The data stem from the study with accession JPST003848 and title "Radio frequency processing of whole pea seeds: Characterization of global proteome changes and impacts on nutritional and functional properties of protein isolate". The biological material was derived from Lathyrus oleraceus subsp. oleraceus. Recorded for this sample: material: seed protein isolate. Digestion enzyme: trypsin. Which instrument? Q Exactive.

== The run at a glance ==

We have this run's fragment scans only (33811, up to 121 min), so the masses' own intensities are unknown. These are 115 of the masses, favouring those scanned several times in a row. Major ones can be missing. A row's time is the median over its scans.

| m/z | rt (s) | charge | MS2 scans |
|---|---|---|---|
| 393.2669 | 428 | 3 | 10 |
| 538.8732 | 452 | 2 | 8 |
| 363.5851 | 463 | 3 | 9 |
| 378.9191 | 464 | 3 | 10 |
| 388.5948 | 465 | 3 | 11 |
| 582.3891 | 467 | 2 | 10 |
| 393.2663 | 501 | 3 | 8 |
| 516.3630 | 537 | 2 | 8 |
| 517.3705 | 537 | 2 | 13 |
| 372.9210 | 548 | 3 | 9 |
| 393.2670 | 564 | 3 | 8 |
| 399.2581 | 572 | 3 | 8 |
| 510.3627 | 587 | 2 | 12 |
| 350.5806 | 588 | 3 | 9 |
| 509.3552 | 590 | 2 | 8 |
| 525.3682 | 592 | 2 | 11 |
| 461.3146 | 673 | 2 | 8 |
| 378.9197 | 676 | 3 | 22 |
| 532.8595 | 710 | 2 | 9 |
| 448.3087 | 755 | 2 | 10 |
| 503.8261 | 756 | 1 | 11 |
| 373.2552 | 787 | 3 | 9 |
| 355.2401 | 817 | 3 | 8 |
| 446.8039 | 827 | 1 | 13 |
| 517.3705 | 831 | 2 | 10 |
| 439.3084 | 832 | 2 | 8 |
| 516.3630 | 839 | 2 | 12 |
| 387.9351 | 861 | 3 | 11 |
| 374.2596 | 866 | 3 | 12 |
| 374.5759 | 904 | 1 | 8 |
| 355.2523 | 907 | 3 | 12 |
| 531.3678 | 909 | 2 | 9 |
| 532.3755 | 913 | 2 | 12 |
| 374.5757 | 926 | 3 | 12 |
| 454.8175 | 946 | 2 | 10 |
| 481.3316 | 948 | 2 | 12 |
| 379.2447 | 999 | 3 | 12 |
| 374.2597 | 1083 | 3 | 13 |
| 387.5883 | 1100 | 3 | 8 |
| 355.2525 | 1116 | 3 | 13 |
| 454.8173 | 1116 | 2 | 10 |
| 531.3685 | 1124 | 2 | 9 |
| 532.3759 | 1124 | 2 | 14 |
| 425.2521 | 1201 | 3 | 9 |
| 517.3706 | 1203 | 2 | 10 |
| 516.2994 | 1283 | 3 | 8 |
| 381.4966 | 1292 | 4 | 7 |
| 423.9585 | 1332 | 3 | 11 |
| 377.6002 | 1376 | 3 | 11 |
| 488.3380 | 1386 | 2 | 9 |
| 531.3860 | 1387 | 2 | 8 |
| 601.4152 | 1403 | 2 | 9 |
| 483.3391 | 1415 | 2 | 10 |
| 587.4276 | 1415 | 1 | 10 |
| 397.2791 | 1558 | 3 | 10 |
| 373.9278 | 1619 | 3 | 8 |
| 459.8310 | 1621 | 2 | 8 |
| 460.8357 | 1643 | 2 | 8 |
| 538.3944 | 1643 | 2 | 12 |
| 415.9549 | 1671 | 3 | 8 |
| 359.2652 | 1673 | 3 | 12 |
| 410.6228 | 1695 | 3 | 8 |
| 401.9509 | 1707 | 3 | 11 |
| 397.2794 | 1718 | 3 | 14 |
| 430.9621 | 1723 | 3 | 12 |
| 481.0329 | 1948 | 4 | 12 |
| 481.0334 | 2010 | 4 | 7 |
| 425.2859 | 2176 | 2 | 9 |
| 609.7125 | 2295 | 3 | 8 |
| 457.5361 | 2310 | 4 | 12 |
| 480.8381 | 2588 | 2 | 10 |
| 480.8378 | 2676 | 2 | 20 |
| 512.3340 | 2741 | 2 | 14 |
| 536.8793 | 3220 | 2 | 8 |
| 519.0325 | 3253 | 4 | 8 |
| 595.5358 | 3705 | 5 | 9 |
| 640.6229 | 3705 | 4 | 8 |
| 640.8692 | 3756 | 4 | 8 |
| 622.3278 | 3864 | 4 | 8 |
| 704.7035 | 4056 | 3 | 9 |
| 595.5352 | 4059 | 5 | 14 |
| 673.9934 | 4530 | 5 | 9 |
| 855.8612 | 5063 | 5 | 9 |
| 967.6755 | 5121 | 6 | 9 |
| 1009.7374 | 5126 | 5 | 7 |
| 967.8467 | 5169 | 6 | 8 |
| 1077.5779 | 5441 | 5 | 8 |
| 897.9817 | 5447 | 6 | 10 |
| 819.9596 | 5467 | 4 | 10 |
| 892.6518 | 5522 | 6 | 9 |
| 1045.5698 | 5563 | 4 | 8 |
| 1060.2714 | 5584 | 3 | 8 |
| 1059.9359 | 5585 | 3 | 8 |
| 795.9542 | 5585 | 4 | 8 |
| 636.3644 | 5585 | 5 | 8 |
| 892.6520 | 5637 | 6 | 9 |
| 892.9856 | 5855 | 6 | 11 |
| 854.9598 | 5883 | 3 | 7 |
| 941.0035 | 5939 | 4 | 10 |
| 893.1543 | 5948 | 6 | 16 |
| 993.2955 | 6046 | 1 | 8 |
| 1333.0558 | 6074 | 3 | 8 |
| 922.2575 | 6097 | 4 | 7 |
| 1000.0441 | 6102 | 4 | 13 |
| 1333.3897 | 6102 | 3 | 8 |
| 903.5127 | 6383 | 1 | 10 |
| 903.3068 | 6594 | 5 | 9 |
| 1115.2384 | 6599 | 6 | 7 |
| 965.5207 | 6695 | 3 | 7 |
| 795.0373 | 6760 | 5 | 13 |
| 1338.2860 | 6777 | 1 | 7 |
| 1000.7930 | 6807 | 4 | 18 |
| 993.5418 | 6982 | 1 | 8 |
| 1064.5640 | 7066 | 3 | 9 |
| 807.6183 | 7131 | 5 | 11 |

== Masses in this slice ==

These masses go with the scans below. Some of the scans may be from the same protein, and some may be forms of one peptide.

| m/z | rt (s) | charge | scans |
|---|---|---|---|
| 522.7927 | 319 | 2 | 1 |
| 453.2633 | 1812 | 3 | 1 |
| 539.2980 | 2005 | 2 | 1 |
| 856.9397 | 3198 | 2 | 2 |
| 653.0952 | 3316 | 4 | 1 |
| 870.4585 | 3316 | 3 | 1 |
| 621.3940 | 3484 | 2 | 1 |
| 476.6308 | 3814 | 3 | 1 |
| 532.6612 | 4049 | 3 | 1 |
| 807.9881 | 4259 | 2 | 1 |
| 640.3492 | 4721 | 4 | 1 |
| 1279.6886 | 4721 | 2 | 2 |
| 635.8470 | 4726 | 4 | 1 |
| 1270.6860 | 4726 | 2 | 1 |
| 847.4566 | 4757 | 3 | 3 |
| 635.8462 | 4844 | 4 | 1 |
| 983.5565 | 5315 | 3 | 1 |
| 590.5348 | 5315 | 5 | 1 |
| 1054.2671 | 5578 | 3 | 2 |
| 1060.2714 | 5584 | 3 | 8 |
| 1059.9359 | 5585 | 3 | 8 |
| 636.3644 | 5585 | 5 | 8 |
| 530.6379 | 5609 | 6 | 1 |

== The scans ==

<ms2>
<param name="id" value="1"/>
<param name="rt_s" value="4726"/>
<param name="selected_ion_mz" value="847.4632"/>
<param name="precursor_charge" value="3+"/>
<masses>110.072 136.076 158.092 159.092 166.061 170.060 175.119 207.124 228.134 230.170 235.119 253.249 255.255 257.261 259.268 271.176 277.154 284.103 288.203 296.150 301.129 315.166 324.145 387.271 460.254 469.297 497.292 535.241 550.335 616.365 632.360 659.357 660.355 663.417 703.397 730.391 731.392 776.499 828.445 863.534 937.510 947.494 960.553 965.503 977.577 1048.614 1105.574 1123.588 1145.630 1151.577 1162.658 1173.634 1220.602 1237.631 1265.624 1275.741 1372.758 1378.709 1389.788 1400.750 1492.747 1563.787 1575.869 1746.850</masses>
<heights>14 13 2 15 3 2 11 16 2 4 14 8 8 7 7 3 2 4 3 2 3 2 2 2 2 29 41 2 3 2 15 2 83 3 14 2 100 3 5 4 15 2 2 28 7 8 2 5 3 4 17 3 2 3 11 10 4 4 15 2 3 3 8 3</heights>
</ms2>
Best match: (tmt)-N(-nh3)GIYAPHWNINANSLLYVIR
Assignment confidence: favoured, 70%
From: Legumin J (LEGJ, P05692) (or a close relative), if the peptide is right
Marked peaks:
ion	m/z
y1	175.119
y2	288.203
y3	387.271
y4	550.335
y5	663.417
y6	776.499
y7	863.534
y8	977.577
y9	1048.614
y10	1162.658
y11	1275.741
y12	1389.788
y13	1575.869
b3	497.292
b4	660.355
b5	731.392
b6	828.445
b7	965.503
b8	1151.577
b9	1265.624
b10	1378.709
b11	1492.747
b12	1563.787
y1-NH3	158.092
y2-NH3	271.176
y8-NH3	960.553
y10-NH3	1145.630
y12-NH3	1372.758
b7-H2O	947.494
b14-H2O	1746.850
a3	469.297
a4	632.360
a5	703.397
a7	937.510
a8	1123.588
a9	1237.631
internal-PH-CO	207.124
internal-NI	228.134
internal-PH	235.119
internal-IY	277.154
internal-HW-CO	296.150
internal-WN	301.129
internal-NSL	315.166
internal-HW	324.145
internal-PHWN	535.241
imm. H	110.072
imm. Y	136.076
imm. W	159.092
tag ion	230.170

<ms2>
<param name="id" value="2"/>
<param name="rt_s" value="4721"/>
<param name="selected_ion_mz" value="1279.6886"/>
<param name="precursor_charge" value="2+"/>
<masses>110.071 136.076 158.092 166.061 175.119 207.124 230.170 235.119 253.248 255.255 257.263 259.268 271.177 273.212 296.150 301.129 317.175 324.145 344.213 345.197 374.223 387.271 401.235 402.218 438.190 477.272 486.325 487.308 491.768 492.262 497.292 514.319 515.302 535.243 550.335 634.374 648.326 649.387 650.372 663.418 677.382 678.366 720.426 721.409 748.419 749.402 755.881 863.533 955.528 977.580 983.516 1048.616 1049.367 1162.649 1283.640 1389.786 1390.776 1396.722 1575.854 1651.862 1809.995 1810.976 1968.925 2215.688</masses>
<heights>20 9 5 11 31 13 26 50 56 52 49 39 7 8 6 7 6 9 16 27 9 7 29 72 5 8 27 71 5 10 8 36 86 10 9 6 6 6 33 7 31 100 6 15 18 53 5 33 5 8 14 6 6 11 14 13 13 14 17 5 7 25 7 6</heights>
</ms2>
Best match: (tmt)-N(deam)GIYAPHWNINANSLLYVIR
Assignment confidence: probable, 90%
From: Legumin J (LEGJ, P05692) (or a close relative)
Marked peaks:
ion	m/z
y1	175.119
y3	387.271
y4	550.335
y5	663.418
y7	863.533
y8	977.580
y9	1048.616
y10	1162.649
y12	1389.786
y13	1575.854
b1	345.197
b2	402.218
b3	515.302
b4	678.366
b5	749.402
b7	983.516
b9	1283.640
b10	1396.722
b11^2	755.881
y1-NH3	158.092
y2-NH3	271.177
b3-H2O	497.292
a2	374.223
a3	487.308
a4	650.372
a5	721.409
internal-PH-CO	207.124
internal-PH	235.119
internal-HW-CO	296.150
internal-WN	301.129
internal-HW	324.145
internal-HWN	438.190
internal-SLLY	477.272
internal-PHWN	535.243
internal-PHWNI	648.326
imm. H	110.071
imm. Y	136.076
tag ion	230.170

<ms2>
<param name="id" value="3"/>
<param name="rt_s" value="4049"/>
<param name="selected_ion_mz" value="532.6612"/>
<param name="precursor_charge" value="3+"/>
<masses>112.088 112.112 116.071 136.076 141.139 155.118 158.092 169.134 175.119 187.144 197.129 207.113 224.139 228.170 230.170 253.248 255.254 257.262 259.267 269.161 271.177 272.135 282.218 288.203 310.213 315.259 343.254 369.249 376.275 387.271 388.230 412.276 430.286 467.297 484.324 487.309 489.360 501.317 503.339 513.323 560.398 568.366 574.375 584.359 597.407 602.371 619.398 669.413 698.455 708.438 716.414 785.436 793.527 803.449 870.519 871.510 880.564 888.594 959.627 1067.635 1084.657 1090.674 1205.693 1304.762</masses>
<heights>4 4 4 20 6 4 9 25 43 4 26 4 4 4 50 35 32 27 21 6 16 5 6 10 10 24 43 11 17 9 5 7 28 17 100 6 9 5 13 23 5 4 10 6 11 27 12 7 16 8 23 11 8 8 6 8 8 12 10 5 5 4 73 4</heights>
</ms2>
Best match: (tmt)-ISTANS(-h2o)LTLPVLR
Assignment confidence: uncertain, 40%
Next best: (tmt)-ISTANSLT(-h2o)LPVLR (outside chance, 20%)
The peaks do not settle the modification site.
From: Legumin J (LEGJ, P05692), if the peptide is right
Marked peaks for the first candidate:
ion	m/z
y1	175.119
y2	288.203
y3	387.271
y4	484.324
y5	597.407
y6	698.455
y8	880.564
b1	343.254
b2	430.286
b4	602.371
b5	716.414
b6	785.436
y1-NH3	158.092
y2-NH3	271.177
y4-NH3	467.297
y7-H2O	793.527
b2-H2O	412.276
b3-H2O	513.323
b4-H2O	584.359
a1	315.259
a3	503.339
a4	574.375
internal-PV-CO	169.134
internal-PV	197.129
internal-LPV	310.213
imm. R-NH3	112.088
tag ion	230.170

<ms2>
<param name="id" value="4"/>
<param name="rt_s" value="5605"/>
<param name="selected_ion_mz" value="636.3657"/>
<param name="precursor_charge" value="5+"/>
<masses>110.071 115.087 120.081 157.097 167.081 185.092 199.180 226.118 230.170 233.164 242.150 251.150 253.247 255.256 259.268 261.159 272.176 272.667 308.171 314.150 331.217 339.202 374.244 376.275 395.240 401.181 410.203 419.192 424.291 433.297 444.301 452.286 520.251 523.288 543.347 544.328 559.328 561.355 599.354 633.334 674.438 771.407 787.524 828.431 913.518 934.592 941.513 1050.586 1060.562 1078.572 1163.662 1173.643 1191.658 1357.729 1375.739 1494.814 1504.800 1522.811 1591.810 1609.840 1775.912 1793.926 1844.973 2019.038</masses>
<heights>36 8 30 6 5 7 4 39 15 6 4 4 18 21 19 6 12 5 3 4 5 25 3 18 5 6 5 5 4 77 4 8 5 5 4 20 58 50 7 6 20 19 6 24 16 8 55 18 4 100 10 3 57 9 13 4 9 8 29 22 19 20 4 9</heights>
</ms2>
Best match: (tmt)-TIDPNGLHLPSFSPSPQLIFIIQGK(tmt)
Assignment confidence: probable, 90%
From: Legumin J (LEGJ, P05692)
Marked peaks:
ion	m/z
y1	376.275
y2	433.297
y3	561.355
y4	674.438
y5	787.524
y6	934.592
b1	331.217
b2	444.301
b3	559.328
y3-H2O	543.347
y3-NH3	544.328
y3-NH3^2	272.667
b8-NH3	1060.562
b9-NH3	1173.643
b11-NH3	1357.729
b12-NH3	1504.800
b15-NH3	1775.912
internal-GLH	308.171
internal-PQL	339.202
internal-LIF	374.244
internal-PSPQ	410.203
internal-PSFS	419.192
internal-PQLI	452.286
internal-PSPQL	523.288
internal-PQLIF	599.354
imm. H	110.071
imm. F	120.081
tag ion	230.170

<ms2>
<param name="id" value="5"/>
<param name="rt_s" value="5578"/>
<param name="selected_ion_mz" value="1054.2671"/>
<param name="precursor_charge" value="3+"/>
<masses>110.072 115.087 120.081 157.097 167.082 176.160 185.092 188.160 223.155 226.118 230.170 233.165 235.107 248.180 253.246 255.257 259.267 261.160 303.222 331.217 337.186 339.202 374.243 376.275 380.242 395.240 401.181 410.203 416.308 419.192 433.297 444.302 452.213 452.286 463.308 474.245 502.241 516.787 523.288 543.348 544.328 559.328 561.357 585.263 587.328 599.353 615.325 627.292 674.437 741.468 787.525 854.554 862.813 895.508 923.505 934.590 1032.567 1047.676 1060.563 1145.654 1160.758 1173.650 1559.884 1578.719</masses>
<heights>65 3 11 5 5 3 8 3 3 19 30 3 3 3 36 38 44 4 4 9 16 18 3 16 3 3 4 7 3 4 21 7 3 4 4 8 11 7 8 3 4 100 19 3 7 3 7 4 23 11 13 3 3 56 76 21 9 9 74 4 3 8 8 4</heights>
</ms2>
Compared with scan 4, the neutral mass is about 17.01 Da lighter. Recurring here: that scan's b2, b3, y1, y2, y3, y4, y5 and y6.
Best match: (tmt)-TIDPN(-nh3)GLHLPSFSPSPQLIFIIQGK(tmt)
Assignment confidence: favoured, 70%
From: Legumin J (LEGJ, P05692), if the peptide is right
Marked peaks:
ion	m/z
y1	376.275
y2	433.297
y3	561.357
y4	674.437
y5	787.525
y6	934.590
y7	1047.676
y8	1160.758
b1	331.217
b2	444.302
b3	559.328
b7	923.505
b8	1060.563
b9	1173.650
b9^2	587.328
y3-H2O	543.348
y3-NH3	544.328
a1	303.222
a2	416.308
a7	895.508
a8	1032.567
a9	1145.654
internal-PS-CO	157.097
internal-PS-H2O	167.082
internal-PS	185.092
internal-PQ	226.118
internal-IF-CO	233.165
internal-SF	235.107
internal-IF	261.160
internal-PQL	339.202
internal-LIF	374.243
internal-PSPQ	410.203
internal-PSFS	419.192
internal-PQLI	452.286
internal-PN(-nh3)GLH	502.241
internal-PSPQL	523.288
internal-PQLIF	599.353
internal-PN(-nh3)GLHL	615.325
imm. H	110.072
imm. F	120.081
tag ion	230.170

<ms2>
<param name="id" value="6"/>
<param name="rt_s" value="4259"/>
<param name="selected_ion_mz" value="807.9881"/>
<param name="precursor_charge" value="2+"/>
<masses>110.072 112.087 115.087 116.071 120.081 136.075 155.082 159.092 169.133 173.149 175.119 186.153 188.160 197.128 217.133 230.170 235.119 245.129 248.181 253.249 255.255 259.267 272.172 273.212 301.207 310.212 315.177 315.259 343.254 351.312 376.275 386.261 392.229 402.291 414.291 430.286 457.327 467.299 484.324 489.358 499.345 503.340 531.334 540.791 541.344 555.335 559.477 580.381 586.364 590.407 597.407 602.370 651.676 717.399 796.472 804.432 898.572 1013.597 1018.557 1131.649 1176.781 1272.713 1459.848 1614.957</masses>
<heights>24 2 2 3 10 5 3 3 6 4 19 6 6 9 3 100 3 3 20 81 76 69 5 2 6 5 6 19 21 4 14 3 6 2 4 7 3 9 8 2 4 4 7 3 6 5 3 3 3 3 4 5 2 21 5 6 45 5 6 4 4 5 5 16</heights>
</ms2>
Best match: (tmt)-ISTAN(deam)SLTLPVLR
Assignment confidence: secure, 99%
From: Legumin J (LEGJ, P05692)
Marked peaks:
ion	m/z
y1	175.119
y4	484.324
y5	597.407
y8	898.572
y9	1013.597
y12	1272.713
b1	343.254
b2	430.286
b3	531.334
b4	602.370
b5	717.399
b6	804.432
b8	1018.557
b9	1131.649
y4-NH3	467.299
y5-NH3	580.381
a1	315.259
a2	402.291
a3	503.340
parent	1614.957
internal-LPV	310.212
imm. R-NH3	112.087
tag ion	230.170

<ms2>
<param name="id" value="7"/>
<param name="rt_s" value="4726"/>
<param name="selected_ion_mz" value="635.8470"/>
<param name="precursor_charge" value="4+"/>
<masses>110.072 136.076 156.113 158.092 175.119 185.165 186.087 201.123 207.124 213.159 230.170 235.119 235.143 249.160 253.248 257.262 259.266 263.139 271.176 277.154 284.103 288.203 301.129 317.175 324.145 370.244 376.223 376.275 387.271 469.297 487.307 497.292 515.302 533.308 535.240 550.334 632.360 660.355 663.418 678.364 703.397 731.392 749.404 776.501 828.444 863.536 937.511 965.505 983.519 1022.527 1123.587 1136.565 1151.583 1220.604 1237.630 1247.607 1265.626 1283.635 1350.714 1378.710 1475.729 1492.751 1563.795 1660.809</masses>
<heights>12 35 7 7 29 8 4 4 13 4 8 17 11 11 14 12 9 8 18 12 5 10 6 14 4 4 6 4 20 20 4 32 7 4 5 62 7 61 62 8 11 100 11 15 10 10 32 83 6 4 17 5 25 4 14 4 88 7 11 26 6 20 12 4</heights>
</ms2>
Against scan 2, the neutral mass is about 18.00 Da lighter. Recurring here: that scan's y1, y3, y4, y5 and y7. Moved by the same mass: scan 2's b3 to 497.292, b4 to 660.355, b5 to 731.392, b7 to 965.505, b9 to 1265.626.
Best match: (tmt)-N(-nh3)GIYAPHWNINANSLLYVIR
Assignment confidence: favoured, 70%
From: Legumin J (LEGJ, P05692) (or a close relative), if the peptide is right
Marked peaks:
ion	m/z
y1	175.119
y2	288.203
y3	387.271
y4	550.334
y5	663.418
y6	776.501
y7	863.536
b3	497.292
b4	660.355
b5	731.392
b6	828.444
b7	965.505
b8	1151.583
b9	1265.626
b10	1378.710
b11	1492.751
b12	1563.795
y1-NH3	158.092
y2-NH3	271.176
y3-NH3	370.244
y4-NH3	533.308
b9-H2O	1247.607
b11-NH3	1475.729
b13-NH3	1660.809
a3	469.297
a4	632.360
a5	703.397
a7	937.511
a8	1123.587
a9	1237.630
a10	1350.714
internal-VI-CO	185.165
internal-NA	186.087
internal-SL	201.123
internal-PH-CO	207.124
internal-VI	213.159
internal-PH	235.119
internal-YV-CO	235.143
internal-IY-CO	249.160
internal-YV	263.139
internal-IY	277.154
internal-WN	301.129
internal-HW	324.145
internal-LYV	376.223
internal-PHWN	535.240
imm. H	110.072
imm. Y	136.076
tag ion	230.170

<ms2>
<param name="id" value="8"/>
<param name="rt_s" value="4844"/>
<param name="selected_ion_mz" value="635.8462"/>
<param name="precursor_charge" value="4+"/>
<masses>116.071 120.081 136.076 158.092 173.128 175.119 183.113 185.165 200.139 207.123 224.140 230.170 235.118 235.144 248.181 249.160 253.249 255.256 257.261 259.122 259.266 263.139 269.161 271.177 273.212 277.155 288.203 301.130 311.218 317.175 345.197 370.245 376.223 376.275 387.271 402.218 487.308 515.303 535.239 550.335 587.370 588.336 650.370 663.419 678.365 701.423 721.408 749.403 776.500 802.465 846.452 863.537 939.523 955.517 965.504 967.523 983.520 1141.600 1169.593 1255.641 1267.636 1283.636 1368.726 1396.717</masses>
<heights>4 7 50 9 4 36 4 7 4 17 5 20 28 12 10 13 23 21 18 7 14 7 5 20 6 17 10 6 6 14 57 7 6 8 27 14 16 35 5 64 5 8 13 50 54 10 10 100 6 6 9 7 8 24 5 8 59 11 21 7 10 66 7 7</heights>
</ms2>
Best match: (tmt)-N(-nh3)GIYAPHWNINANSLLYVIR
Assignment confidence: outside chance, 20%
Next best: (tmt)-NGIYAPHWN(-nh3)INANSLLYVIR (outside chance, 5%); (tmt)-NGIYAPHWNIN(-nh3)ANSLLYVIR (outside chance, 5%); (tmt)-NGIYAPHWNINAN(-nh3)SLLYVIR (outside chance, 5%)
The peaks do not settle the modification site.
From: Legumin J (LEGJ, P05692) (or a close relative), if the peptide is right
Marked peaks for the first candidate:
ion	m/z
y1	175.119
y2	288.203
y3	387.271
y4	550.335
y5	663.419
y6	776.500
y7	863.537
b7	965.504
y1-NH3	158.092
y2-NH3	271.177
y3-NH3	370.245
internal-LYV	376.223
internal-PHWN	535.239
imm. Y	136.076
tag ion	230.170

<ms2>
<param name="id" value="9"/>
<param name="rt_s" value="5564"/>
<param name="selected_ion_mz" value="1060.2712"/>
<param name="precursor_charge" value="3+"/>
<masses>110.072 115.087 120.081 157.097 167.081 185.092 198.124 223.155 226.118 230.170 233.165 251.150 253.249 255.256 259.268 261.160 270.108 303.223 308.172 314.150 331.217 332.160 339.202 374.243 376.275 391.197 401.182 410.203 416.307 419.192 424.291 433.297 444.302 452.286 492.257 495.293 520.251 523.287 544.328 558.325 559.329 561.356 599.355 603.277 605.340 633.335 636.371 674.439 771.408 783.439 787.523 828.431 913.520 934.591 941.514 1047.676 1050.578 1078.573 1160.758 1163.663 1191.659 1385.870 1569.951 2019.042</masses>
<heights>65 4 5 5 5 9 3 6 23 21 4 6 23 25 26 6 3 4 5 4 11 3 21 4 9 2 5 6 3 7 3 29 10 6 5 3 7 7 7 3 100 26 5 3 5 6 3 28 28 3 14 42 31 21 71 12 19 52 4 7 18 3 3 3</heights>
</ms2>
Compared with scan 4, the neutral mass is about 1.00 Da heavier. Recurring here: that scan's b2, b3, y1, y2, y3, y4, y5 and y6.
Best match: (tmt)-TIDPN(deam)GLHLPSFSPSPQLIFIIQGK(tmt)
Assignment confidence: probable, 95%
From: Legumin J (LEGJ, P05692)
Marked peaks:
ion	m/z
y1	376.275
y2	433.297
y3	561.356
y4	674.439
y5	787.523
y6	934.591
y7	1047.676
y8	1160.758
y10	1385.870
y12	1569.951
b1	331.217
b2	444.302
b3	559.329
b5	771.408
b6	828.431
b7	941.514
b8	1078.573
b9	1191.659
b17	2019.042
y3-NH3	544.328
a1	303.223
a2	416.307
a7	913.520
a8	1050.578
a9	1163.663
internal-PS-CO	157.097
internal-PS-H2O	167.081
internal-PS	185.092
internal-PQ-CO	198.124
internal-LH-CO	223.155
internal-PQ	226.118
internal-IF-CO	233.165
internal-LH	251.150
internal-IF	261.160
internal-PN(deam)G	270.108
internal-GLH	308.172
internal-PSF-H2O	314.150
internal-PSF	332.160
internal-PQL	339.202
internal-LIF	374.243
internal-PSPQ	410.203
internal-PSFS	419.192
internal-PQLI	452.286
internal-PN(deam)GLH	520.251
internal-PSPQL	523.287
internal-PQLIF	599.355
internal-PSFSPS	603.277
internal-PN(deam)GLHL	633.335
internal-PSPQLI	636.371
imm. H	110.072
imm. F	120.081
tag ion	230.170

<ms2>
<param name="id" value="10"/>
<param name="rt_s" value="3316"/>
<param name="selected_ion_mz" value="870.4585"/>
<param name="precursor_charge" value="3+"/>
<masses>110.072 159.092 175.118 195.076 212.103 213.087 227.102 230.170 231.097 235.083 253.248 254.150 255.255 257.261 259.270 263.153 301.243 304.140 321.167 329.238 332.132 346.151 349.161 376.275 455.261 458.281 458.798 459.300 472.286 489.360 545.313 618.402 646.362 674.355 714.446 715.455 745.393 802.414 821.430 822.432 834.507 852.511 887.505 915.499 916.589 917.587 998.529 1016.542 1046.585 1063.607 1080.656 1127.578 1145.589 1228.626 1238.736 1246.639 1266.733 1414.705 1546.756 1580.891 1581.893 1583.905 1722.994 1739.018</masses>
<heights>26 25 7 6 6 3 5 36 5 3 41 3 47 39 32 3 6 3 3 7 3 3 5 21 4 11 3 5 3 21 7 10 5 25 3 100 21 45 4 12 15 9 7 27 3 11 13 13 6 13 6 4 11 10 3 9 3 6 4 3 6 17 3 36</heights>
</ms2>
Best match: (tmt)-VESEAGLTETWNPNHPELK(tmt)
Assignment confidence: secure, 99%
From: Legumin J (LEGJ, P05692)
Marked peaks:
ion	m/z
y1	376.275
y2	489.360
y3	618.402
y4	715.455
y5	852.511
y7	1063.607
b1	329.238
b2	458.281
b3	545.313
b4	674.355
b5	745.393
b6	802.414
b7	915.499
b8	1016.542
b9	1145.589
b10	1246.639
b12	1546.756
y5-H2O	834.507
y7-NH3	1046.585
b8-H2O	998.529
b9-H2O	1127.578
b10-H2O	1228.626
b11-H2O	1414.705
a1	301.243
a4	646.362
a7	887.505
internal-NP	212.103
internal-TE-H2O	213.087
internal-PE	227.102
internal-TE	231.097
internal-PNH	349.161
imm. H	110.072
imm. W	159.092
tag ion	230.170

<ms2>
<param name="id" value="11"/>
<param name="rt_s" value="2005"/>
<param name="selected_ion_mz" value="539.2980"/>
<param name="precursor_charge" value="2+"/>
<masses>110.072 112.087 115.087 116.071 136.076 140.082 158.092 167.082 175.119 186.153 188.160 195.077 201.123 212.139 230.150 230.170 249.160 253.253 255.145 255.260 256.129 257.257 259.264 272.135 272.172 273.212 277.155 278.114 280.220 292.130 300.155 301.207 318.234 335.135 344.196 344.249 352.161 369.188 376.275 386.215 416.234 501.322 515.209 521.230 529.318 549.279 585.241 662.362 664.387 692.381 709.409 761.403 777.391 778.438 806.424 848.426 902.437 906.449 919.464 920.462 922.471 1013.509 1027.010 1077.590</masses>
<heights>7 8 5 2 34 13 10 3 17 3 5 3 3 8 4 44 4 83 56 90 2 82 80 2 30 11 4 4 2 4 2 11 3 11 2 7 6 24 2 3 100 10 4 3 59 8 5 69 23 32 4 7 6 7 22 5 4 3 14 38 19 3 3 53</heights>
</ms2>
Best match: (tmt)-ADLYNPR
Assignment confidence: secure, 99%
From: Legumin J (LEGJ, P05692) (or a close relative)
Marked peaks:
ion	m/z
y1	175.119
y2	272.172
y3	386.215
y4	549.279
y5	662.362
y6	777.391
b1	301.207
b2	416.234
b3	529.318
b4	692.381
b5	806.424
y1-NH3	158.092
y2-NH3	255.145
y3-NH3	369.188
a1	273.212
a3	501.322
a4	664.387
parent	1077.590
internal-LY-CO	249.160
internal-LY	277.155
internal-YN	278.114
imm. R-NH3	112.087
imm. Y	136.076
tag ion	230.170

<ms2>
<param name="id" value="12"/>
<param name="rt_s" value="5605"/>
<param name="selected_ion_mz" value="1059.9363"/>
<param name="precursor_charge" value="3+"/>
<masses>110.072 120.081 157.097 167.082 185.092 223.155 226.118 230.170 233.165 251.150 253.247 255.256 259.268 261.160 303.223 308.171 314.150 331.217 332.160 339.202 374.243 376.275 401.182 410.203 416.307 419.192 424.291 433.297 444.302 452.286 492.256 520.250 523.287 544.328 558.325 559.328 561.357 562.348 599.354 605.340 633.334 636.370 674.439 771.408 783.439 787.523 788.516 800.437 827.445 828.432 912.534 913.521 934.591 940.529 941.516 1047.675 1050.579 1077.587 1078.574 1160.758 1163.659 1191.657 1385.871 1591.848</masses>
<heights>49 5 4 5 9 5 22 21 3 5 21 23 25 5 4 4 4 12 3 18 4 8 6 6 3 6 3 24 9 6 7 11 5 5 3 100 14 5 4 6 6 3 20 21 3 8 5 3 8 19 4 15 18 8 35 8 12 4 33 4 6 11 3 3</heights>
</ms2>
The same neutral mass as scan 4, at another charge and at about the same time. Recurring here: that scan's b2, b3, y1, y2, y3, y4, y5 and y6.
Best match: (tmt)-TIDPNGLHLPSFSPSPQLIFIIQGK(tmt)
Assignment confidence: secure, 99%
From: Legumin J (LEGJ, P05692)
Marked peaks:
ion	m/z
y1	376.275
y2	433.297
y3	561.357
y4	674.439
y5	787.523
y6	934.591
y7	1047.675
y8	1160.758
y10	1385.871
b1	331.217
b2	444.302
b3	559.328
b6	827.445
b7	940.529
b8	1077.587
y3-NH3	544.328
a1	303.223
a2	416.307
a7	912.534
internal-PS-CO	157.097
internal-PS-H2O	167.082
internal-PS	185.092
internal-LH-CO	223.155
internal-PQ	226.118
internal-IF-CO	233.165
internal-LH	251.150
internal-IF	261.160
internal-GLH	308.171
internal-PSF-H2O	314.150
internal-PSF	332.160
internal-PQL	339.202
internal-LIF	374.243
internal-PSPQ	410.203
internal-PSFS	419.192
internal-PQLI	452.286
internal-PSPQL	523.287
internal-PQLIF	599.354
internal-PSPQLI	636.370
imm. H	110.072
imm. F	120.081
tag ion	230.170

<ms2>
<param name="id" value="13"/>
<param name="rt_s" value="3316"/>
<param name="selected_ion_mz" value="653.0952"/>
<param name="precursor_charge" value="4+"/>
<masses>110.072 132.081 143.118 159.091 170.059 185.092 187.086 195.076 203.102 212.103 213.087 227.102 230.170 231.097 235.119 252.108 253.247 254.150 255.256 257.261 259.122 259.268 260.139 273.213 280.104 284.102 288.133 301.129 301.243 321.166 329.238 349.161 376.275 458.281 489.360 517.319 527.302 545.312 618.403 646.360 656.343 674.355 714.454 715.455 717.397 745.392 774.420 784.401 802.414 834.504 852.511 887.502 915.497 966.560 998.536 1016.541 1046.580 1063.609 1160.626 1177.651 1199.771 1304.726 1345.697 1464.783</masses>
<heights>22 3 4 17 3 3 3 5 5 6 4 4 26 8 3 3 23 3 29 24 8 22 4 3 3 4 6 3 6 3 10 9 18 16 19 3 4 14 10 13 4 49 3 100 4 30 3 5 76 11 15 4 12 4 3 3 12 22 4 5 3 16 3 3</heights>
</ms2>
Same neutral mass as scan 10, in a different charge state and at about the same time. Shared peaks include that scan's b7, b8, y1, y2, y3, y4, y5 and y7.
Best match: (tmt)-VESEAGLTETWNPNHPELK(tmt)
Assignment confidence: secure, 99%
From: Legumin J (LEGJ, P05692)
Marked peaks:
ion	m/z
y1	376.275
y2	489.360
y3	618.403
y4	715.455
y5	852.511
y6	966.560
y7	1063.609
y8	1177.651
y10	1464.783
b1	329.238
b2	458.281
b3	545.312
b4	674.355
b5	745.392
b6	802.414
b7	915.497
b8	1016.541
y5-H2O	834.504
y7-NH3	1046.580
y8-NH3	1160.626
b3-H2O	527.302
b4-H2O	656.343
b6-H2O	784.401
b8-H2O	998.536
a1	301.243
a3	517.319
a4	646.360
a5	717.397
a6	774.420
a7	887.502
internal-TE-CO	203.102
internal-NP	212.103
internal-TE-H2O	213.087
internal-PE	227.102
internal-TE	231.097
internal-HP	235.119
internal-NH	252.108
internal-TW-CO	260.139
internal-TW	288.133
internal-WN	301.129
internal-PNH	349.161
imm. H	110.072
imm. W	159.091
tag ion	230.170

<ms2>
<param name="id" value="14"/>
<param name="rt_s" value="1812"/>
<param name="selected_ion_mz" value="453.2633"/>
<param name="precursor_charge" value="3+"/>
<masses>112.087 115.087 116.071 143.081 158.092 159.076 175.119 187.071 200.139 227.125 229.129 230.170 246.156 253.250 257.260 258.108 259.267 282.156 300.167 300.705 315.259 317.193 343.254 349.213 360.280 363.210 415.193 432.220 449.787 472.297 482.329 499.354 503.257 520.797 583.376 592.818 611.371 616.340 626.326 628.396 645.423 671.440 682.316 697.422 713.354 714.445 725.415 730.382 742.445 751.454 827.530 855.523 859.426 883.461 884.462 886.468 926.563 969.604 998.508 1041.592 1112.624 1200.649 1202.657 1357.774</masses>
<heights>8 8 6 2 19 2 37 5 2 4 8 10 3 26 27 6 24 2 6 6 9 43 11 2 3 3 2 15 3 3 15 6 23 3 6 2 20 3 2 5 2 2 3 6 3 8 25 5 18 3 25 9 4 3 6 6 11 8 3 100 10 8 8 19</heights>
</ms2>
Best match: (tmt)-IRENIADAAR
Assignment confidence: secure, 99%
From: Legumin J (LEGJ, P05692)
Marked peaks:
ion	m/z
y1	175.119
y2	246.156
y3	317.193
y4	432.220
y5	503.257
y6	616.340
y7	730.382
y8	859.426
b1	343.254
b2	499.354
b3	628.396
b4	742.445
b5	855.523
b6	926.563
b7	1041.592
b8	1112.624
y1-NH3	158.092
y2-NH3	229.129
y3-NH3	300.167
y4-NH3	415.193
y7-NH3	713.354
y9-NH3	998.508
b2-NH3	482.329
b3-NH3	611.371
b4-NH3	725.415
b4-NH3^2	363.210
a1	315.259
a4	714.445
a5	827.530
parent	1357.774
internal-AA-CO	115.087
internal-AA	143.081
internal-AD-CO	159.076
internal-AD	187.071
internal-ADA	258.108
imm. R-NH3	112.087
tag ion	230.170

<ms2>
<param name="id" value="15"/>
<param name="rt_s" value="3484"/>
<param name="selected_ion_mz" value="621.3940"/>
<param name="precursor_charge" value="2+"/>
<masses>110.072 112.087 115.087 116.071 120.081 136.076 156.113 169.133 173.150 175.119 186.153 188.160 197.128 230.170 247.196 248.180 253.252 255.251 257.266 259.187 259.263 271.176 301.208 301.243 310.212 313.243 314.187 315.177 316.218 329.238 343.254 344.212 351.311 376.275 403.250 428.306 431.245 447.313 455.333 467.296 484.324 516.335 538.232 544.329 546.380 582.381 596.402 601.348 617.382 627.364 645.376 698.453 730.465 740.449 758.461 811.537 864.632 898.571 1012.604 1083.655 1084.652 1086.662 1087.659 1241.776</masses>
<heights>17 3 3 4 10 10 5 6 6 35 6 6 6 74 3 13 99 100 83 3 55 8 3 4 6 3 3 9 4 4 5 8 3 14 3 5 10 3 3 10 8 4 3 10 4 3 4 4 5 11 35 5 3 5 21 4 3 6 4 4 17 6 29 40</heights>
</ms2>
Compared with scan 6, this peptide measures about 373.19 Da lighter. Shared peaks include scan 6's y1, y4 and y8. Shifted by that mass: that scan's b5 to 344.212 (b1 here), b6 to 431.245 (b2 here), b8 to 645.376 (b4 here), b9 to 758.461 (b5 here).
Best match: (tmt)-NSLTLPVLR
Assignment confidence: secure, 99%
From: Legumin J (LEGJ, P05692) (or a close relative)
Marked peaks:
ion	m/z
y1	175.119
y4	484.324
y6	698.453
y7	811.537
y8	898.571
b1	344.212
b2	431.245
b3	544.329
b4	645.376
b5	758.461
y2-NH3	271.176
y4-NH3	467.296
b4-H2O	627.364
b5-H2O	740.449
a1	316.218
a2	403.250
a3	516.335
a4	617.382
a5	730.465
parent	1241.776
internal-LPV	310.212
imm. R-NH3	112.087
tag ion	230.170

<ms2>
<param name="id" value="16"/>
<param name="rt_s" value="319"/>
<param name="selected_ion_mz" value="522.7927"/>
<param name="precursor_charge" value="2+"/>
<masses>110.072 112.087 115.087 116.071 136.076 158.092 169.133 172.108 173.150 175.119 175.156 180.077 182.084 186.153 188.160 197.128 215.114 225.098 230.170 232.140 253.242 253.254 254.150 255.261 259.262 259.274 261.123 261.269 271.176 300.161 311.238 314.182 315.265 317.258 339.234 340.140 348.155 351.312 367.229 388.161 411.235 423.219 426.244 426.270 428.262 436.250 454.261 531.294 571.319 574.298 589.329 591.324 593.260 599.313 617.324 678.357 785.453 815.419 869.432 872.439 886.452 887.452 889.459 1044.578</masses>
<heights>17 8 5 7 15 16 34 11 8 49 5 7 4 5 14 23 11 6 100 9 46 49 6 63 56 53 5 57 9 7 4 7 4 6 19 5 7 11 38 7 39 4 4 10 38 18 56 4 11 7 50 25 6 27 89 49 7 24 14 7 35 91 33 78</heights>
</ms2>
Best match: (tmt)-HSYPVGR
Assignment confidence: secure, 98%
From: Legumin J (LEGJ, P05692) (or a close relative)
Marked peaks:
ion	m/z
y1	175.119
y2	232.140
y4	428.262
y5	591.324
y6	678.357
b1	367.229
b2	454.261
b3	617.324
y1-NH3	158.092
y2-NH3	215.114
y3-NH3	314.182
y4-NH3	411.235
y5-NH3	574.298
b2-H2O	436.250
b3-H2O	599.313
a1	339.234
a2	426.270
a3	589.329
parent	1044.578
internal-PVG	254.150
internal-SYP	348.155
imm. H	110.072
imm. R-NH3	112.087
imm. Y	136.076
tag ion	230.170

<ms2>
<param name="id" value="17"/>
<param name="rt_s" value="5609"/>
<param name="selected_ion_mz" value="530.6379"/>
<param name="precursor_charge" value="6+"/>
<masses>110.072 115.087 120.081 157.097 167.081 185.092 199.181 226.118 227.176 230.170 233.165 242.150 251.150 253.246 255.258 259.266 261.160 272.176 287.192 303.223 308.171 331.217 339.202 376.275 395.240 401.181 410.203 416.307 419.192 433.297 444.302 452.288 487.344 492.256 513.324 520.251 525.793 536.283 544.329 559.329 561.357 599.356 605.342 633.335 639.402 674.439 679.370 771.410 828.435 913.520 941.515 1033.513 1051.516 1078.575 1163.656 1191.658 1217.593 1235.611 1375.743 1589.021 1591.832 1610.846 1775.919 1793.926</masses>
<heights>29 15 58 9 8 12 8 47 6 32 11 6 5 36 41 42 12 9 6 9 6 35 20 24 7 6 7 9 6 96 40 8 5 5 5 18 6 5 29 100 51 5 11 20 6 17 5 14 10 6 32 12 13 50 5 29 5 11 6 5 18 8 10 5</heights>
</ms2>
Same neutral mass as scan 9, in a different charge state. Shared peaks include scan 9's b6, b7, b8, b9, y1, y2, y3 and y4.
Best match: (tmt)-TIDPN(deam)GLHLPSFSPSPQLIFIIQGK(tmt)
Assignment confidence: secure, 98%
From: Legumin J (LEGJ, P05692)
Marked peaks:
ion	m/z
y1	376.275
y2	433.297
y3	561.357
y4	674.439
b1	331.217
b2	444.302
b3	559.329
b5	771.410
b6	828.435
b7	941.515
b8	1078.575
b9	1191.658
b11	1375.743
b15	1793.926
y3-NH3	544.329
b11-H2O^2	679.370
b13-H2O	1591.832
b15-H2O	1775.919
a1	303.223
a2	416.307
a7	913.520
a9	1163.656
internal-PS-CO	157.097
internal-PS-H2O	167.081
internal-PS	185.092
internal-LI-CO	199.181
internal-PQ	226.118
internal-LI	227.176
internal-IF-CO	233.165
internal-QL	242.150
internal-LH	251.150
internal-IF	261.160
internal-GLH	308.171
internal-PQL	339.202
internal-PSPQ	410.203
internal-PSFS	419.192
internal-PQLI	452.288
internal-PN(deam)GLH	520.251
internal-PQLIF	599.356
internal-PN(deam)GLHL	633.335
imm. H	110.072
imm. F	120.081
tag ion	230.170

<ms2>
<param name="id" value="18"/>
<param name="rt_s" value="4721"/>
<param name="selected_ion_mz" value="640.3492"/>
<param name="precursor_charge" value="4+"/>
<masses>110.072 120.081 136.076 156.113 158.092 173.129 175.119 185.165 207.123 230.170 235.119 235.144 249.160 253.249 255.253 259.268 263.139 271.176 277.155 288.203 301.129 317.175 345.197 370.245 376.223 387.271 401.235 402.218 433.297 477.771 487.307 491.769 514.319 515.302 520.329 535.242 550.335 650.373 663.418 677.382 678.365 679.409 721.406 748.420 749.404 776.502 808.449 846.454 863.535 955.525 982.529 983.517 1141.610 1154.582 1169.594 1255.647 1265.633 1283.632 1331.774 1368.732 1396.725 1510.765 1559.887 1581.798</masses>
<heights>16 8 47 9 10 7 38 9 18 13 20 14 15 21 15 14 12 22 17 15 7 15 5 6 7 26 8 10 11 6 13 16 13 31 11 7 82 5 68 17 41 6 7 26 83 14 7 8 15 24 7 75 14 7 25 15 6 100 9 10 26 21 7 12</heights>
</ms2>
The same neutral mass as scan 2, in a different charge state and at about the same time. The peaks in common include scan 2's b7, b9, b10, y1, y3, y4, y5 and y7.
Best match: (tmt)-N(deam)GIYAPHWNINANSLLYVIR
Assignment confidence: secure, 99%
From: Legumin J (LEGJ, P05692) (or a close relative)
Marked peaks:
ion	m/z
y1	175.119
y2	288.203
y3	387.271
y4	550.335
y5	663.418
y6	776.502
y7	863.535
b1	345.197
b2	402.218
b3	515.302
b4	678.365
b5	749.404
b6	846.454
b7	983.517
b8	1169.594
b9	1283.632
b10	1396.725
b11	1510.765
b12	1581.798
y1-NH3	158.092
y2-NH3	271.176
y3-NH3	370.245
b9-H2O	1265.633
a3	487.307
a4	650.373
a5	721.406
a7	955.525
a9	1255.647
a10	1368.732
internal-PH-CO	207.123
internal-PH	235.119
internal-YV-CO	235.144
internal-IY-CO	249.160
internal-YV	263.139
internal-IY	277.155
internal-WN	301.129
internal-LYV	376.223
internal-PHWN	535.242
imm. H	110.072
imm. Y	136.076
tag ion	230.170

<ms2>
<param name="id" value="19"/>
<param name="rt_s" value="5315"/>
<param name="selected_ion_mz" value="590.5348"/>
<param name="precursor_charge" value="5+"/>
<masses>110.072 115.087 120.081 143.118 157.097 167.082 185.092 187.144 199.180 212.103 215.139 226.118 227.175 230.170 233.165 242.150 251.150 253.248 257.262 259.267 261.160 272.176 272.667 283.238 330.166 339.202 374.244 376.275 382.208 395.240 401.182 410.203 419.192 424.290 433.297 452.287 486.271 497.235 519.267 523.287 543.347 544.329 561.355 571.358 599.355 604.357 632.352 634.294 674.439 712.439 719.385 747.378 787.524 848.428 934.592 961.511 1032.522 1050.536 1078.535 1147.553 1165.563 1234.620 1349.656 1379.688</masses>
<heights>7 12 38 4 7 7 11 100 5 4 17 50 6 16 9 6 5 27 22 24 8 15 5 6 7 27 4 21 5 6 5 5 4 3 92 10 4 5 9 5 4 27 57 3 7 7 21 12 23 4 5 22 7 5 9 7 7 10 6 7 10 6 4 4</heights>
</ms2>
Compared with scan 12, this peptide measures about 229.15 Da lighter. Shared peaks include that scan's y1, y2, y3, y4, y5 and y6. Shifted by that mass: scan 12's b8 to 848.428.
Best match: TIDPNGLHLPSFSPSPQLIFIIQGK(tmt)
Assignment confidence: probable, 90%
From: Legumin J (LEGJ, P05692)
Marked peaks:
ion	m/z
y1	376.275
y2	433.297
y3	561.355
y4	674.439
y5	787.524
y6	934.592
b2	215.139
b3	330.166
b8	848.428
b9	961.511
b13	1379.688
y3-H2O	543.347
y3-NH3	544.329
y3-NH3^2	272.667
a2	187.144
internal-PS-CO	157.097
internal-PS-H2O	167.082
internal-PS	185.092
internal-LI-CO	199.180
internal-PN	212.103
internal-PQ	226.118
internal-LI	227.175
internal-IF-CO	233.165
internal-QL	242.150
internal-LH	251.150
internal-IF	261.160
internal-PQL	339.202
internal-LIF	374.244
internal-PNGL	382.208
internal-PSPQ	410.203
internal-PSFS	419.192
internal-PQLI	452.287
internal-PNGLH	519.267
internal-PSPQL	523.287
internal-PQLIF	599.355
internal-PNGLHL	632.352
internal-PQLIFI	712.439
imm. H	110.072
imm. F	120.081
tag ion	230.170

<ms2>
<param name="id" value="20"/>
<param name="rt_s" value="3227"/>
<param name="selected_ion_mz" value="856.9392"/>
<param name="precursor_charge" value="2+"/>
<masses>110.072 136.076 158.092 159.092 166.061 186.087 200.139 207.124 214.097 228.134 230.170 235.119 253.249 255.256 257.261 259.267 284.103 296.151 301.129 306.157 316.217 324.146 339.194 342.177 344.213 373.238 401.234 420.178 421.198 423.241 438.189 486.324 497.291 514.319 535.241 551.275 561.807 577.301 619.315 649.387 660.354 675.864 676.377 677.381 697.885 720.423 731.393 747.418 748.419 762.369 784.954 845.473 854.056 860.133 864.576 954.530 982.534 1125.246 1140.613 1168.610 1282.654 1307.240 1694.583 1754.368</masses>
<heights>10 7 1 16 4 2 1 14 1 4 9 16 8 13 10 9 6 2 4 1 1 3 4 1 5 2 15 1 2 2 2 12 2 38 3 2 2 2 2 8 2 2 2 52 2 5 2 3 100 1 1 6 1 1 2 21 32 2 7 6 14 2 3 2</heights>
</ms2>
Best match: (tmt)-NGIYAPHWNINAN
Assignment confidence: secure, 99%
From: Legumin J (LEGJ, P05692) (or a close relative)
Marked peaks:
ion	m/z
b1	344.213
b2	401.234
b3	514.319
b4	677.381
b5	748.419
b6	845.473
b7	982.534
b8	1168.610
b9	1282.654
y2-H2O	186.087
b3-NH3	497.291
b4-NH3	660.354
b5-NH3	731.393
a1	316.217
a2	373.238
a3	486.324
a4	649.387
a5	720.423
a7	954.530
a8	1140.613
internal-NI-CO	200.139
internal-PH-CO	207.124
internal-NI	228.134
internal-PH	235.119
internal-HW-CO	296.151
internal-WN	301.129
internal-APH	306.157
internal-HW	324.146
internal-NIN	342.177
internal-PHW	421.198
internal-HWN	438.189
internal-PHWN	535.241
internal-HWNI	551.275
internal-PHWNIN	762.369
imm. H	110.072
imm. Y	136.076
imm. W	159.092
tag ion	230.170

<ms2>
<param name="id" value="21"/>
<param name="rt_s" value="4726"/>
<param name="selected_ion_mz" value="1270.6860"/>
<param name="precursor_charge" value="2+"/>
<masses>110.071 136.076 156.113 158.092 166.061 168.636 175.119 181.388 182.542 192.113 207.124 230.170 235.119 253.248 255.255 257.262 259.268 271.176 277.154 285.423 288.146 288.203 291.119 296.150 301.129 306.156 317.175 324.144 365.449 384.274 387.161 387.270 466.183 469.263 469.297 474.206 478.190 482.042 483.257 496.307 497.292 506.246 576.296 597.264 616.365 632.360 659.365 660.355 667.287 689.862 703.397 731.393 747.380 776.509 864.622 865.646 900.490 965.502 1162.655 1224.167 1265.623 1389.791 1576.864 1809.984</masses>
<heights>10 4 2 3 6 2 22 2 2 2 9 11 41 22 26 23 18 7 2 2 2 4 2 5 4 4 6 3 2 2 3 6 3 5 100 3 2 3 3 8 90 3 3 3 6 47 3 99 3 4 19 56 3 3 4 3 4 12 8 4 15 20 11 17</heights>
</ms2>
Against scan 2, this peptide measures about 18.01 Da lighter. Shared peaks include scan 2's y1, y3, y10 and y12. Moved by the same mass: that scan's b3 to 497.292, b4 to 660.355, b5 to 731.393, b7 to 965.502, b9 to 1265.623.
Best match: (tmt)-N(-nh3)GIYAPHWNINANSLLYVIR
Assignment confidence: favoured, 70%
From: Legumin J (LEGJ, P05692) (or a close relative), if the peptide is right
Marked peaks:
ion	m/z
y1	175.119
y2	288.203
y3	387.270
y6	776.509
y10	1162.655
y12	1389.791
y15	1809.984
b3	497.292
b4	660.355
b5	731.393
b7	965.502
b9	1265.623
b10^2	689.862
y1-NH3	158.092
y2-NH3	271.176
a3	469.297
a4	632.360
a5	703.397
internal-PH-CO	207.124
internal-PH	235.119
internal-IY	277.154
internal-HW-CO	296.150
internal-WN	301.129
internal-APH	306.156
internal-HW	324.144
internal-NANS	387.161
imm. H	110.071
imm. Y	136.076
tag ion	230.170

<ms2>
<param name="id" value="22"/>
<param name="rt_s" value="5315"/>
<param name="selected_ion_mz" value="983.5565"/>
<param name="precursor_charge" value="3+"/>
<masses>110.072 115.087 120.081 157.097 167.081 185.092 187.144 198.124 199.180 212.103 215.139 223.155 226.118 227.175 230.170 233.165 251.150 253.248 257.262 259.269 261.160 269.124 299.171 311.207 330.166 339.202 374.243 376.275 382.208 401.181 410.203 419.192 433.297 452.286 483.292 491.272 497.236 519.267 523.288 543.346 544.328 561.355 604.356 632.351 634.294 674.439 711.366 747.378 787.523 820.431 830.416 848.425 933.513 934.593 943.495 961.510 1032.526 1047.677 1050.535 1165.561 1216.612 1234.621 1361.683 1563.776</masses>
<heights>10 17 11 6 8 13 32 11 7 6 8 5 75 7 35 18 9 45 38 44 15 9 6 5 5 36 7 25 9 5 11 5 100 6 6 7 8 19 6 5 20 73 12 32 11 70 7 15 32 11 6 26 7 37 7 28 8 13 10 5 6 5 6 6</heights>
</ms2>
The same neutral mass as scan 19, at another charge and at about the same time. Shared peaks include that scan's b8, b9, y1, y2, y3, y4, y5 and y6.
Best match: TIDPNGLHLPSFSPSPQLIFIIQGK(tmt)
Assignment confidence: secure, 99%
From: Legumin J (LEGJ, P05692)
Marked peaks:
ion	m/z
y1	376.275
y2	433.297
y3	561.355
y4	674.439
y5	787.523
y6	934.593
y7	1047.677
b2	215.139
b3	330.166
b7	711.366
b8	848.425
b9	961.510
b15	1563.776
y3-H2O	543.346
y3-NH3	544.328
b8-H2O	830.416
b9-H2O	943.495
b13-H2O	1361.683
a2	187.144
a8	820.431
a9	933.513
internal-PS-CO	157.097
internal-PS-H2O	167.081
internal-PS	185.092
internal-PQ-CO	198.124
internal-LI-CO	199.180
internal-PN	212.103
internal-LH-CO	223.155
internal-PQ	226.118
internal-LI	227.175
internal-IF-CO	233.165
internal-LH	251.150
internal-IF	261.160
internal-PNG	269.124
internal-IQG	299.171
internal-PQL	339.202
internal-LIF	374.243
internal-PNGL	382.208
internal-PSPQ	410.203
internal-PSFS	419.192
internal-PQLI	452.286
internal-PNGLH	519.267
internal-PSPQL	523.288
internal-PNGLHL	632.351
imm. H	110.072
imm. F	120.081
tag ion	230.170

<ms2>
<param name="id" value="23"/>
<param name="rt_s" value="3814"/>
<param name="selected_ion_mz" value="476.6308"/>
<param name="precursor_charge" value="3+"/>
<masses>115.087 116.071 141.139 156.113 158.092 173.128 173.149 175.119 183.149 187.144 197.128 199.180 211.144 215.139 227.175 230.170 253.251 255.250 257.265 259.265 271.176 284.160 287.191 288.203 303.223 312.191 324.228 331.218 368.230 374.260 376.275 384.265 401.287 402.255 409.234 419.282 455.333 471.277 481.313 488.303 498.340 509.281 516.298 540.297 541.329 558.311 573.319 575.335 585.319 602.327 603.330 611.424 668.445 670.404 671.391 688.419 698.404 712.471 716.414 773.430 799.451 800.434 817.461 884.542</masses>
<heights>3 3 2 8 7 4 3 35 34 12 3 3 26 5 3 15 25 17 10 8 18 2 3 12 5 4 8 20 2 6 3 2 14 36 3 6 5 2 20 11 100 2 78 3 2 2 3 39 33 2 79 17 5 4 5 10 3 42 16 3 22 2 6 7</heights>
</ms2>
Best match: unassigned

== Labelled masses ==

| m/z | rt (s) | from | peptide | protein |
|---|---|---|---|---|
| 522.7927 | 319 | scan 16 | (tmt)-HSYPVGR | LEGJ (or a close relative) |
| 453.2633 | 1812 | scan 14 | (tmt)-IRENIADAAR | LEGJ |
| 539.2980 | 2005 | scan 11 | (tmt)-ADLYNPR | LEGJ (or a close relative) |
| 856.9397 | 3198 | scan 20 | (tmt)-NGIYAPHWNINAN | LEGJ (or a close relative) |
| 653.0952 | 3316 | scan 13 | (tmt)-VESEAGLTETWNPNHPELK(tmt) | LEGJ |
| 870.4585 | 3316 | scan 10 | (tmt)-VESEAGLTETWNPNHPELK(tmt) | LEGJ |
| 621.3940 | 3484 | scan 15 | (tmt)-NSLTLPVLR | LEGJ (or a close relative) |
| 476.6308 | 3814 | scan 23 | no label | - |
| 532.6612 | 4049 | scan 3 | (tmt)-ISTANS(-h2o)LTLPVLR (only a guess) | LEGJ, if the peptide is right |
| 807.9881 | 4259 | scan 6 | (tmt)-ISTAN(deam)SLTLPVLR | LEGJ |
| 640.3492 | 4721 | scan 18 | (tmt)-N(deam)GIYAPHWNINANSLLYVIR | LEGJ (or a close relative) |
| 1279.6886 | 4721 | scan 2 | (tmt)-N(deam)GIYAPHWNINANSLLYVIR | LEGJ (or a close relative) |
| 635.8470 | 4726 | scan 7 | (tmt)-N(-nh3)GIYAPHWNINANSLLYVIR (uncertain) | LEGJ (or a close relative), if the peptide is right |
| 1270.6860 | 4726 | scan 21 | (tmt)-N(-nh3)GIYAPHWNINANSLLYVIR (uncertain) | LEGJ (or a close relative), if the peptide is right |
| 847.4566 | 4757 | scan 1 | (tmt)-N(-nh3)GIYAPHWNINANSLLYVIR (uncertain) | LEGJ (or a close relative), if the peptide is right |
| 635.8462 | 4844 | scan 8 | (tmt)-N(-nh3)GIYAPHWNINANSLLYVIR (only a guess) | LEGJ (or a close relative), if the peptide is right |
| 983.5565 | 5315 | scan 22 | TIDPNGLHLPSFSPSPQLIFIIQGK(tmt) | LEGJ |
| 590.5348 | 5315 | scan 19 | TIDPNGLHLPSFSPSPQLIFIIQGK(tmt) | LEGJ |
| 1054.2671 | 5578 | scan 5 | (tmt)-TIDPN(-nh3)GLHLPSFSPSPQLIFIIQGK(tmt) (uncertain) | LEGJ, if the peptide is right |
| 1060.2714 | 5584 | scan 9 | (tmt)-TIDPN(deam)GLHLPSFSPSPQLIFIIQGK(tmt) | LEGJ |
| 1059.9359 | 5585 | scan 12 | (tmt)-TIDPNGLHLPSFSPSPQLIFIIQGK(tmt) | LEGJ |
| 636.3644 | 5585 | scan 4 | (tmt)-TIDPNGLHLPSFSPSPQLIFIIQGK(tmt) | LEGJ |
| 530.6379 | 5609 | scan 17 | (tmt)-TIDPN(deam)GLHLPSFSPSPQLIFIIQGK(tmt) | LEGJ |

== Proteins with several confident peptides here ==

- Scans 2, 4, 6, 9, 10, 11, 12, 13, 14, 15, 16, 17, 18, 19, 20 and 22: 9 peptides of Legumin J (LEGJ, P05692). These scans cover residues 47-65, 75-99, 210-216, 333-349, 353-365 and 379-398 of its 503 residues. 5 of the peptides could also come from a close relative. Scans 1, 3, 5, 7, 8 and 21 may belong here too.